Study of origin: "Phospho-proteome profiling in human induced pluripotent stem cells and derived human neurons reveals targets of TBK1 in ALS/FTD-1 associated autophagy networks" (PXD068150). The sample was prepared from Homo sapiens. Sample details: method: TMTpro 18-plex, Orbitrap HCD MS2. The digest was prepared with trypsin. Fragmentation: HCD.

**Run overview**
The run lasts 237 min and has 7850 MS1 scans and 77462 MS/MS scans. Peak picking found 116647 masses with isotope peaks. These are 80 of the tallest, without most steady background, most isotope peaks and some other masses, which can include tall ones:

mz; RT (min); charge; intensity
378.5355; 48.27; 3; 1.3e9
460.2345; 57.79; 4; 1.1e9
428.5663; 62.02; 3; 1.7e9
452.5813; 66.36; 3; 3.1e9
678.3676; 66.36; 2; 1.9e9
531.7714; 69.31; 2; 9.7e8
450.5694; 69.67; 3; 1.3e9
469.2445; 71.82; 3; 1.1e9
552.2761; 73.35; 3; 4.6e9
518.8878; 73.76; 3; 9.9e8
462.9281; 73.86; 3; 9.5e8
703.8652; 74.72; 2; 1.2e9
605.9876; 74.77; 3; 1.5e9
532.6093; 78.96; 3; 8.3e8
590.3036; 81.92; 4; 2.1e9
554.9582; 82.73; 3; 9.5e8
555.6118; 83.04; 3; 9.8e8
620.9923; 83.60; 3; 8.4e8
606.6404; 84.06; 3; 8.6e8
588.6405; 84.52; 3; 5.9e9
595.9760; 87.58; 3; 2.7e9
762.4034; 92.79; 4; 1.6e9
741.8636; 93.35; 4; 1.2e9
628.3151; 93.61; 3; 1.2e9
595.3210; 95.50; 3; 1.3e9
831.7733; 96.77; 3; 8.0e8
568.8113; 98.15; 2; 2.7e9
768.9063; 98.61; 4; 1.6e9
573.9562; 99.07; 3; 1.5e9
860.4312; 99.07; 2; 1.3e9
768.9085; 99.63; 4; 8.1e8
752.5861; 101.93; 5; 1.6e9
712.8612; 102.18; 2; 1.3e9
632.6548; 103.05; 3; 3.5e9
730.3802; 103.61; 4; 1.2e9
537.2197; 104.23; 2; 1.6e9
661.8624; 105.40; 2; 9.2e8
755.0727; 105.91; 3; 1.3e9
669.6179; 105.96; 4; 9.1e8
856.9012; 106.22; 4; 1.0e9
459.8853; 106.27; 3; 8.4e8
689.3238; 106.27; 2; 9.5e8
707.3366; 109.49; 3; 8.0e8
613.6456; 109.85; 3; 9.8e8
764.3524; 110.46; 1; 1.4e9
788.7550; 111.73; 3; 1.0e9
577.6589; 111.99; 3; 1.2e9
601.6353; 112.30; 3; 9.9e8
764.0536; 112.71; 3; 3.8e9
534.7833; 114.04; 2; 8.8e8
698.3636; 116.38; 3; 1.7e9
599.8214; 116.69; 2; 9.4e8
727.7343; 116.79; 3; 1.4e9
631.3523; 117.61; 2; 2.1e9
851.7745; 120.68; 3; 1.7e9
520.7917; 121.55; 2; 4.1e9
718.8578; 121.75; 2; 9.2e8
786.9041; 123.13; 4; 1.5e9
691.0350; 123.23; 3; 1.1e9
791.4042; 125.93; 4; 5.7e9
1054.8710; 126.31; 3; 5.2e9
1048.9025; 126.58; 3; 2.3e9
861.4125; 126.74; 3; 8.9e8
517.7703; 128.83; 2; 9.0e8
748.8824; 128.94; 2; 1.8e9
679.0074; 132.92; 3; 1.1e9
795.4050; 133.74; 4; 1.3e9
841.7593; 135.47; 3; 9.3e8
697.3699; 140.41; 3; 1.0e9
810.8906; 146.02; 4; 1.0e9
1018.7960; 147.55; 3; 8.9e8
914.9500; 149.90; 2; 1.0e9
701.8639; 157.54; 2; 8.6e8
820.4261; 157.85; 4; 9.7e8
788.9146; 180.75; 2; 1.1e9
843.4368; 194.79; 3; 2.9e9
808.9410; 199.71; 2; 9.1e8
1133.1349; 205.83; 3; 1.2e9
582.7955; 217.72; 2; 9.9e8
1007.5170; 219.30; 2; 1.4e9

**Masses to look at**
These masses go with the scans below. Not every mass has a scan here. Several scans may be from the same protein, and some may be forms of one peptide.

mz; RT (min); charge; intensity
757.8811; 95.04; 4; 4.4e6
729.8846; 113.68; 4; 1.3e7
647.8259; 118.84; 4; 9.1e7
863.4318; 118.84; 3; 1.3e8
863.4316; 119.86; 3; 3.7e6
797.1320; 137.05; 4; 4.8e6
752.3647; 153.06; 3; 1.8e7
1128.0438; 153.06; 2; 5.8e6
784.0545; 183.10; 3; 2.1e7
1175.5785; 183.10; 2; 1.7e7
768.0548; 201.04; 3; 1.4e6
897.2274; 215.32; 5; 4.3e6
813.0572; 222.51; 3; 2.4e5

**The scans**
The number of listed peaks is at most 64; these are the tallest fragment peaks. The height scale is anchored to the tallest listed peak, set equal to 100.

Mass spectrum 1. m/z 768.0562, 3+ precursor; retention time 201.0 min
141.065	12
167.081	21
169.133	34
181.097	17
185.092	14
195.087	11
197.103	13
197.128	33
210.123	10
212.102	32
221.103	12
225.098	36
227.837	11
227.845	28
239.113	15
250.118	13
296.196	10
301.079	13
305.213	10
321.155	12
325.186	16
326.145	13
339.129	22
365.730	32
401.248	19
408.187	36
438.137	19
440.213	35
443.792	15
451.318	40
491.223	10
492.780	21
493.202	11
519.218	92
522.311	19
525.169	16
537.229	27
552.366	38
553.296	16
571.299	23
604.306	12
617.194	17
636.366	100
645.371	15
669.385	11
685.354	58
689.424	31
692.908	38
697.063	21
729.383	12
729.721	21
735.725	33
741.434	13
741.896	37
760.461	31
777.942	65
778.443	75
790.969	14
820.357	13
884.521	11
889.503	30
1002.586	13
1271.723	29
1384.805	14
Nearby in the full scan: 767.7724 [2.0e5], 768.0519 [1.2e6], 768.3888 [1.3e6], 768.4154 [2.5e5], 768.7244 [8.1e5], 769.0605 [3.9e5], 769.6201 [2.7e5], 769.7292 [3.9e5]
Assigned peaks: 301.079: y2, 438.137: y3, 525.169: y4, 820.357: y7, 571.299: b7(2+), 685.354: b9(2+), 741.896: b10(2+), 365.730: b4-H3PO4(2+), 401.248: b5-H3PO4(2+), 522.311: b7-H3PO4(2+), 1271.723: b9-H3PO4, 636.366: b9-H3PO4(2+), 1384.805: b10-H3PO4, 692.908: b10-H3PO4(2+), 741.434: b11-H3PO4(2+), 790.969: b12-H3PO4(2+), 296.196: int(PVV), 305.213: intact tag
Match: [+304.2071]-S[+79.9663]RLSAIEIDIPVVSHT[+79.9663]T
Chance of being right: 40%
Competing matches: [+304.2071]-SRLS[+79.9663]AIEIDIPVVSHT[+79.9663]T 35%; [+304.2071]-S[+79.9663]RLSAIEIDIPVVS[+79.9663]HTT 5%; [+304.2071]-SRLS[+79.9663]AIEIDIPVVS[+79.9663]HTT 5%
The doubt is over which residue is modified.
Protein: Claudin-12 (CLDN12, P56749)

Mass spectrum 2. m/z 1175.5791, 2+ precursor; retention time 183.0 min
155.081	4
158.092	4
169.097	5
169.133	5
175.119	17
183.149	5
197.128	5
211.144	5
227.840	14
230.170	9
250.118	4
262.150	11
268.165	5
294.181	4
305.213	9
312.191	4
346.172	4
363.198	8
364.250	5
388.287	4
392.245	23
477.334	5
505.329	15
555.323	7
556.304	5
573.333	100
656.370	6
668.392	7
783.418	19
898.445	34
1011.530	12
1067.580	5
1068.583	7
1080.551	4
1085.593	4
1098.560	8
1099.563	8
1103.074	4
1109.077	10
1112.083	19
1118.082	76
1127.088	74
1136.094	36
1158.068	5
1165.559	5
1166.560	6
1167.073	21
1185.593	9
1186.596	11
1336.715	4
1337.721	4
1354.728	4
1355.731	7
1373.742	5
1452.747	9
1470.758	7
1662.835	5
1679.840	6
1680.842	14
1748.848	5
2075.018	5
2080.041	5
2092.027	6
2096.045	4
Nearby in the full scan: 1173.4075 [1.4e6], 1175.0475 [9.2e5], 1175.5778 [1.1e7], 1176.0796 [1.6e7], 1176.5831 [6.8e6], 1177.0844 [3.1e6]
Assigned peaks: 175.119: y1, 262.150: y2, 363.198: y3, 573.333: y5, 1165.559: y11, 392.245: b1, 505.329: b2, 668.392: b3, 783.418: b4, 898.445: b5, 1011.530: b6, 1098.560: b7, 1185.593: b8, 1452.747: b11, 158.092: y1-NH3, 346.172: y3-NH3, 555.323: y5-H2O, 556.304: y5-NH3, 656.370: y6-H3PO4, 1067.580: y11-H3PO4, 1354.728: y14-H3PO4, 1080.551: b7-H2O, 1679.840: b14-H3PO4, 364.250: a1, 477.334: a2, 1166.560: parent-H2O(2+), 1167.073: parent-NH3(2+), 155.081: int(PG), 183.149: int(PL-CO), 211.144: int(PL), 268.165: int(PGL), 294.181: int(PLT-H2O), 312.191: int(PLT), 305.213: intact tag, 1068.583: y11-H3PO4 M+1, 1099.563: b7 M+1, 1186.596: b8 M+1, 1355.731: y14-H3PO4 M+1
Match: [+304.2071]-SIYDDISSPGLGST[+79.9663]PLTSR
Chance of being right: 95%
Protein: Nucleoporin NUP35 (NUP35, Q8NFH5)

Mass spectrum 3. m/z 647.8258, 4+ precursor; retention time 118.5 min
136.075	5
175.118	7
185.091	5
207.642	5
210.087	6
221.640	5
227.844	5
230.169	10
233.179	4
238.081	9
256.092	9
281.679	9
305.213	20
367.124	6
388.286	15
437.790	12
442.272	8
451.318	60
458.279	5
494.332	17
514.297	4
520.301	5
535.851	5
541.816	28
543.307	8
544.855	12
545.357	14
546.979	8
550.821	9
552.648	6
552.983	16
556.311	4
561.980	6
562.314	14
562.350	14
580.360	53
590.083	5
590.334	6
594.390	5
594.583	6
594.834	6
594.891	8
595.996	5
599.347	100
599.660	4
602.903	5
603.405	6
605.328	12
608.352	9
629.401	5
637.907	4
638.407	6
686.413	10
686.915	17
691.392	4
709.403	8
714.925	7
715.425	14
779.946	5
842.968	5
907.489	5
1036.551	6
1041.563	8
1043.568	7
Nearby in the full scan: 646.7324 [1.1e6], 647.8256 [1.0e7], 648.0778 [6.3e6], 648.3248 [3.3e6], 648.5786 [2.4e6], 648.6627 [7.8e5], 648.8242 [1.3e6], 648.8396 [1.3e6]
Assigned peaks: 451.318: y1, 580.360: y2, 709.403: y3, 442.272: b1, 221.640: b1(2+), 437.790: b2(2+), 494.332: b3(2+), 544.855: b4(2+), 594.390: b5(2+), 562.350: y2-H2O, 281.679: y2-H2O(2+), 691.392: y3-H2O, 535.851: b4-H2O(2+), 686.413: b7-H3PO4(2+), 714.925: b8-H3PO4(2+), 305.213: intact tag, 545.357: b4(2+) M+1, 686.915: b7-H3PO4(2+) M+1
Match: [+304.2071]-HK[+304.2071]LTVS[+79.9663]DGES[+79.9663]GEEK[+304.2071]
Chance of being right: 95%
Protein: Transcriptional regulator ATRX (ATRX, P46100)

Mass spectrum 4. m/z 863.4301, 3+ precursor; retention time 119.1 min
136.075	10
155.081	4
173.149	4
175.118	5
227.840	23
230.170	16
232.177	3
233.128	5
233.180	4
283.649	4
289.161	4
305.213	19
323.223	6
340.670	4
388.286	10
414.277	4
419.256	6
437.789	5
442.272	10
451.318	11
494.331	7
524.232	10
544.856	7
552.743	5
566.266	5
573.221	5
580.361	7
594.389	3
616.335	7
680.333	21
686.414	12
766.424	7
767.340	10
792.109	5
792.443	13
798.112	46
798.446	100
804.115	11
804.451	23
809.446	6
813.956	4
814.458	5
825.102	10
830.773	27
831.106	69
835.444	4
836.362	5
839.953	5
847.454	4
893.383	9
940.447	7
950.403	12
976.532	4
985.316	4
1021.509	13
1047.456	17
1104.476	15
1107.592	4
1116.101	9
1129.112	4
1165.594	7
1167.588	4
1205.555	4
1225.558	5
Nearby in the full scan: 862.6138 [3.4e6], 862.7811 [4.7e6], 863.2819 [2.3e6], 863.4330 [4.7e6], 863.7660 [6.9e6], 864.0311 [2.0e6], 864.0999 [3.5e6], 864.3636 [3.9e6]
The same neutral mass as scan 3, at another charge. Shared peaks include that scan's b1, b2(2+), b3(2+), b4(2+), b5(2+), y1 and y2.
Assigned peaks: 451.318: y1, 580.361: y2, 766.424: y4, 442.272: b1, 437.789: b2(2+), 494.331: b3(2+), 544.856: b4(2+), 594.389: b5(2+), 940.447: b11(2+), 835.444: y5-H3PO4, 1021.509: y7-H3PO4, 686.414: b7-H3PO4(2+), 414.277: a1, 830.773: parent-H3PO4(3+), 305.213: intact tag, 831.106: parent-H3PO4(3+) M+1
Match: [+304.2071]-HK[+304.2071]LTVS[+79.9663]DGES[+79.9663]GEEK[+304.2071]
Chance of being right: 99%
Protein: Transcriptional regulator ATRX (ATRX, P46100)

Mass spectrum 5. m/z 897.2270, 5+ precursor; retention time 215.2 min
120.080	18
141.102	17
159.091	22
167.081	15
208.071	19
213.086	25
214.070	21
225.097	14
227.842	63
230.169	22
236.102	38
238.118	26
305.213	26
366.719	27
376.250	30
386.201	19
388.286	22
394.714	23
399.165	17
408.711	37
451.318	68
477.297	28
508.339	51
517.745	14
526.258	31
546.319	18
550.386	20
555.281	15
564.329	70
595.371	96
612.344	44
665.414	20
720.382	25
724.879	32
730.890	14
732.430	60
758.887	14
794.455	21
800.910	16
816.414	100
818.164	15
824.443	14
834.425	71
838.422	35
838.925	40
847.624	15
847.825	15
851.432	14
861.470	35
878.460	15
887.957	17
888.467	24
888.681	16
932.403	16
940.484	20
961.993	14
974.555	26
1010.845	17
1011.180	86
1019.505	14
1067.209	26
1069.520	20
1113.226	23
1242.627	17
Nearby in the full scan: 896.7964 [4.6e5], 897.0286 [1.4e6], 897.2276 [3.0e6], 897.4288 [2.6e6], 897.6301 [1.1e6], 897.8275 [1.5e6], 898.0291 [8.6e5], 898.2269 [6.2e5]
Assigned peaks: 451.318: y1, 508.339: y2, 595.371: y3, 732.430: y4, 366.719: y4(2+), 861.470: y5, 974.555: y6, 838.422: y13(2+), 887.957: y14(2+), 1010.845: y21(3+), 376.250: b1, 477.297: b2, 564.329: b3, 932.403: b6, 546.319: b3-H2O, 720.382: b5-H3PO4, 834.425: b6-H3PO4, 399.165: int(PDW), 120.080: F immonium, 159.091: W immonium, 305.213: intact tag, 838.925: y13(2+) M+1, 888.467: y14(2+) M+1, 1011.180: y21(3+) M+1
Match: [+304.2071]-ATSSS[+79.9663]NPSS[+79.9663]PAPDWYK[+304.2071]DFVTDADAEVLEHSGK[+304.2071] with an M+1 precursor
Chance of being right: 45%
Competing matches: [+304.2071]-ATSS[+79.9663]SNPSS[+79.9663]PAPDWYK[+304.2071]DFVTDADAEVLEHSGK[+304.2071] with an M+1 precursor 25%; [+304.2071]-ATSSS[+79.9663]NPS[+79.9663]SPAPDWYK[+304.2071]DFVTDADAEVLEHSGK[+304.2071] with an M+1 precursor 5%; [+304.2071]-ATSS[+79.9663]SNPS[+79.9663]SPAPDWYK[+304.2071]DFVTDADAEVLEHSGK[+304.2071] with an M+1 precursor 5%; something unlisted 20%
The doubt is over which residue is modified.
Protein: Transcriptional regulator ATRX (ATRX, P46100), if the peptide is right

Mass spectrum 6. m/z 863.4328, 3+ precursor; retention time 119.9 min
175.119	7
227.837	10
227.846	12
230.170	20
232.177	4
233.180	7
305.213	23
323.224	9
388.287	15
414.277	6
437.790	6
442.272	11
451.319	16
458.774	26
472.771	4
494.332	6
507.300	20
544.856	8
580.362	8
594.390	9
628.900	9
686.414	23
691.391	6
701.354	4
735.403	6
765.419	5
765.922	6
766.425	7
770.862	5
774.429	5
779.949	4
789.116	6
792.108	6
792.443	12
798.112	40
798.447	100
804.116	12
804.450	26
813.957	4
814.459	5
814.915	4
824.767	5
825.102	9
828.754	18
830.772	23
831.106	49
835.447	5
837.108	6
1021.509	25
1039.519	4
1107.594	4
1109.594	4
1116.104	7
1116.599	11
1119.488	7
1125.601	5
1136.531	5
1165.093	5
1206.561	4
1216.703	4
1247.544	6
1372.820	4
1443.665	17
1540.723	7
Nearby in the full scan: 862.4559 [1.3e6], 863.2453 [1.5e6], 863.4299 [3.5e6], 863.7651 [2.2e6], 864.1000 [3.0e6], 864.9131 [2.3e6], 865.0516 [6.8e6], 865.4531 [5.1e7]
The same neutral mass as scan 3, in a different charge state. Recurring here: that scan's b1, b2(2+), b3(2+), b4(2+), b5(2+), y1 and y2.
Assigned peaks: 451.319: y1, 580.362: y2, 766.425: y4, 1119.488: y7, 442.272: b1, 437.790: b2(2+), 494.332: b3(2+), 544.856: b4(2+), 594.390: b5(2+), 735.403: b7(2+), 691.391: y3-H2O, 835.447: y5-H3PO4, 1021.509: y7-H3PO4, 1136.531: y8-H3PO4, 628.900: b6-H3PO4(2+), 686.414: b7-H3PO4(2+), 414.277: a1, 830.772: parent-H3PO4(3+), 305.213: intact tag, 831.106: parent-H3PO4(3+) M+1
Match: [+304.2071]-HK[+304.2071]LTVS[+79.9663]DGES[+79.9663]GEEK[+304.2071]
Chance of being right: 99%
Protein: Transcriptional regulator ATRX (ATRX, P46100)

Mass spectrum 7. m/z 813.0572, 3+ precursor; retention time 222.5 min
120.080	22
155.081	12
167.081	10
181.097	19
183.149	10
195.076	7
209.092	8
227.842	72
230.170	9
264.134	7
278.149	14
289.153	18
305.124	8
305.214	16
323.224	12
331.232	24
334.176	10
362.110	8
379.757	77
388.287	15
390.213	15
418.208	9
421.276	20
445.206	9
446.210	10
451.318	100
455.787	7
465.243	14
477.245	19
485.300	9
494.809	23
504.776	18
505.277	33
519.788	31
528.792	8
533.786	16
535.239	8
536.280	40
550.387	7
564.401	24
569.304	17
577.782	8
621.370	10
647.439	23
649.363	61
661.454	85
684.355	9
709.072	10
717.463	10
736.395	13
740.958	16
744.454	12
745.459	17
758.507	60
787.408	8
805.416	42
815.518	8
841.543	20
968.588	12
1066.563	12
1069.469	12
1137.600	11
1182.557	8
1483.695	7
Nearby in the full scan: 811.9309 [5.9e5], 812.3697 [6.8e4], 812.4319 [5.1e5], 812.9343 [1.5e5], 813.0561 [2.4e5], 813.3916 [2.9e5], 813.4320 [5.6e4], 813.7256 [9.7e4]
Assigned peaks: 451.318: y1, 564.401: y2, 661.454: y3, 331.232: y3(2+), 758.507: y4, 379.757: y4(2+), 465.243: b1, 536.280: b2, 649.363: b3, 736.395: b4, 841.543: y5-H3PO4, 421.276: y5-H3PO4(2+), 494.809: y6-H3PO4(2+), 805.416: b5-H3PO4, 1069.469: b7-H3PO4, 1182.557: b8-H3PO4, 621.370: a3, 120.080: F immonium, 305.214: intact tag
Match: [+304.2071]-C[+57.0215]ALSS[+79.9663]PS[+79.9663]LAFT[+79.9663]PPIK[+304.2071]
Chance of being right: 98%
Protein: Nucleoporin NUP35 (NUP35, Q8NFH5)

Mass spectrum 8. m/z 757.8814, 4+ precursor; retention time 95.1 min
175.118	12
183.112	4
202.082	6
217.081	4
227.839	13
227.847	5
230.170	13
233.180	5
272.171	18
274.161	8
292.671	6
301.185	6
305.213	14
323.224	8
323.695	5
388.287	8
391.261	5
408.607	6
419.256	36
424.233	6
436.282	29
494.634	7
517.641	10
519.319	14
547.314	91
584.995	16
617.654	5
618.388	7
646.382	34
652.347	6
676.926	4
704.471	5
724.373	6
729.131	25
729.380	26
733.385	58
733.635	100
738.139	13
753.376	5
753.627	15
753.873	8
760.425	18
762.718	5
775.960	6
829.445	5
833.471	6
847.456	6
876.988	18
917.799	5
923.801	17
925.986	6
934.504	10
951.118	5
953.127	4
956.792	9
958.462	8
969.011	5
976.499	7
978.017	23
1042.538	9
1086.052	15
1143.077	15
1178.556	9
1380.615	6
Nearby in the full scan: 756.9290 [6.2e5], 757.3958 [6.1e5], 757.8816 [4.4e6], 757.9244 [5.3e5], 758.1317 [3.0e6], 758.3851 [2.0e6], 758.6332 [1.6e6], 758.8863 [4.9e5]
Assigned peaks: 175.118: y1, 272.171: y2, 704.471: y3, 408.607: y5(3+), 676.926: y6(2+), 494.634: y7(3+), 617.654: y10(3+), 419.256: b1, 547.314: b2, 646.382: b3, 760.425: b4, 847.456: b5, 976.499: b6, 1178.556: b8, 1380.615: b10, 775.960: y8-H3PO4(2+), 833.471: y9-H3PO4(2+), 876.988: y10-H3PO4(2+), 934.504: y11-H3PO4(2+), 978.017: y12-H3PO4(2+), 1042.538: y13-H3PO4(2+), 1086.052: y14-H3PO4(2+), 1143.077: y15-H3PO4(2+), 829.445: b5-H2O, 391.261: a1, 519.319: a2, 618.388: a3, 733.385: parent-H3PO4(4+), 753.376: parent-H2O(4+), 753.627: parent-NH3(4+), 202.082: int(NS), 217.081: int(SE), 305.213: intact tag, 733.635: parent-H3PO4(4+) M+1, 753.873: parent-NH3(4+) M+1
Match: [+304.2071]-NQVNSESDSDS[+79.9663]EESK[+304.2071]K[+304.2071]PR
Chance of being right: 90%
Competing matches: [+304.2071]-NQVNSESDSDSEES[+79.9663]K[+304.2071]K[+304.2071]PR 10%
The doubt is over which residue is modified.
Protein: Transcriptional regulator ATRX (ATRX, P46100)

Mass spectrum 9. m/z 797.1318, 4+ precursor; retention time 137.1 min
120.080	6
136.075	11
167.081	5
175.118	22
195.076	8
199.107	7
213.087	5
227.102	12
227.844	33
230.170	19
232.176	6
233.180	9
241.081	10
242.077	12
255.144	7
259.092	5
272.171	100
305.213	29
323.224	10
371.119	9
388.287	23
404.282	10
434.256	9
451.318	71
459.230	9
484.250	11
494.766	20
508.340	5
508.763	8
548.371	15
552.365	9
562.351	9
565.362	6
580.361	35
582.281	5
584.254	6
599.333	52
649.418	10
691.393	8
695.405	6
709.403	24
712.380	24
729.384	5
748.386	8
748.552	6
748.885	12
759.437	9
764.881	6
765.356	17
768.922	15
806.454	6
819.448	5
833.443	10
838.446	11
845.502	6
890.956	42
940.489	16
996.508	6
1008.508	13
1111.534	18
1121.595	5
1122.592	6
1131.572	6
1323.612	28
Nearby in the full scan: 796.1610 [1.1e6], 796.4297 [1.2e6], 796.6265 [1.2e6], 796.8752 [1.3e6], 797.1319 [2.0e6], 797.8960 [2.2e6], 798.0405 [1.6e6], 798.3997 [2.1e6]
Assigned peaks: 451.318: y1, 580.361: y2, 709.403: y3, 838.446: y4, 484.250: y5(2+), 434.256: b1, 765.356: b4, 599.333: b5(2+), 712.380: b7(2+), 768.922: b8(2+), 833.443: b9(2+), 890.956: b10(2+), 940.489: b11(2+), 562.351: y2-H2O, 691.393: y3-H2O, 584.254: int(PEIED), 305.213: intact tag
Match: [+304.2071]-ESEDK[+304.2071]PEIEDVGS[+79.9663]DEEEEK[+304.2071]
Chance of being right: 99%
Protein: Heat shock protein HSP 90-alpha (HSP90AA1, P07900)

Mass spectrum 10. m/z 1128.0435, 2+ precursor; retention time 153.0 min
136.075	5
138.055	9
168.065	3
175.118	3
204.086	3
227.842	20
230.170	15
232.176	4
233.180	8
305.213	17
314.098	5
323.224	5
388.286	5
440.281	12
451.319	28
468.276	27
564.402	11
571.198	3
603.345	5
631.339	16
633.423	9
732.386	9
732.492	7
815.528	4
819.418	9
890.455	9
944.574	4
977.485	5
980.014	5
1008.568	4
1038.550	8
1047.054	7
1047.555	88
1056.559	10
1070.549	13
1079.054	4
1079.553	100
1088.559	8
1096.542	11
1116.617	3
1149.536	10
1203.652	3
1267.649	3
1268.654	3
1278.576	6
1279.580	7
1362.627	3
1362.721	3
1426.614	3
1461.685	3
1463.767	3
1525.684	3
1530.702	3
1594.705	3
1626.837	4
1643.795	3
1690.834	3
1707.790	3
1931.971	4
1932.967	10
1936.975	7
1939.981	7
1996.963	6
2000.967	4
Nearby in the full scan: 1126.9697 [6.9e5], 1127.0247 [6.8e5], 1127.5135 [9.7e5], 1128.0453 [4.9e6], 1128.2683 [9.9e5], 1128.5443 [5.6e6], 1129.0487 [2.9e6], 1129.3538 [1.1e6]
Assigned peaks: 451.319: y1, 564.402: y2, 468.276: b1, 631.339: b2, 732.386: b3, 819.418: b4, 890.455: b5, 977.485: b6, 1149.536: b8, 1278.576: b9, 633.423: y3-H3PO4, 732.492: y4-H3PO4, 1008.568: y6-H3PO4, 1267.649: y9-H3PO4, 440.281: a1, 603.345: a2, 1079.054: parent-H3PO4(2+), 136.075: Y immonium, 305.213: intact tag, 1268.654: y9-H3PO4 M+1, 1279.580: b9 M+1
Match: [+304.2071]-YYTSASGDEM[+15.9949]VS[+79.9663]LK[+304.2071]
Chance of being right: 99%
Protein: Heat shock protein HSP 90-alpha (HSP90AA1, P07900)

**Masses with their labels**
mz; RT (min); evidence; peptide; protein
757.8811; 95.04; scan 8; [+304.2071]-NQVNSESDSDS[+79.9663]EESK[+304.2071]K[+304.2071]PR (site uncertain); ATRX
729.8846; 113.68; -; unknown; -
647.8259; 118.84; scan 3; [+304.2071]-HK[+304.2071]LTVS[+79.9663]DGES[+79.9663]GEEK[+304.2071]; ATRX
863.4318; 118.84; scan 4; [+304.2071]-HK[+304.2071]LTVS[+79.9663]DGES[+79.9663]GEEK[+304.2071]; ATRX
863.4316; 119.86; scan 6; [+304.2071]-HK[+304.2071]LTVS[+79.9663]DGES[+79.9663]GEEK[+304.2071]; ATRX
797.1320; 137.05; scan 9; [+304.2071]-ESEDK[+304.2071]PEIEDVGS[+79.9663]DEEEEK[+304.2071]; HSP90AA1
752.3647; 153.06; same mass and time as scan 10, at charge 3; [+304.2071]-YYTSASGDEM[+15.9949]VS[+79.9663]LK[+304.2071]; HSP90AA1
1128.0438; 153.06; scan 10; [+304.2071]-YYTSASGDEM[+15.9949]VS[+79.9663]LK[+304.2071]; HSP90AA1
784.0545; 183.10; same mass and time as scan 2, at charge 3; [+304.2071]-SIYDDISSPGLGST[+79.9663]PLTSR; NUP35
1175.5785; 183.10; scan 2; [+304.2071]-SIYDDISSPGLGST[+79.9663]PLTSR; NUP35
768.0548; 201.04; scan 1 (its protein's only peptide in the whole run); [+304.2071]-S[+79.9663]RLSAIEIDIPVVSHT[+79.9663]T (site uncertain); CLDN12 (rests on one peptide)
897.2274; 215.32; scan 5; [+304.2071]-ATSSS[+79.9663]NPSS[+79.9663]PAPDWYK[+304.2071]DFVTDADAEVLEHSGK[+304.2071] with an M+1 precursor (only a guess); ATRX, if the peptide is right
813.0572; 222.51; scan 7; [+304.2071]-C[+57.0215]ALSS[+79.9663]PS[+79.9663]LAFT[+79.9663]PPIK[+304.2071]; NUP35

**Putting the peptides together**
- Scans 2 and 7: 2 peptides of Nucleoporin NUP35 (NUP35, Q8NFH5). These scans cover residues 93-111 and 255-269 of its 326 residues.
- Scans 3, 4, 6 and 8: 2 peptides of Transcriptional regulator ATRX (ATRX, P46100). These scans cover residues 1318-1335 and 1343-1356 of its 2492 residues. Scan 5 may belong here too.
- Scans 9 and 10: 2 peptides of Heat shock protein HSP 90-alpha (HSP90AA1, P07900). These scans cover residues 251-269 and 465-478 of its 732 residues.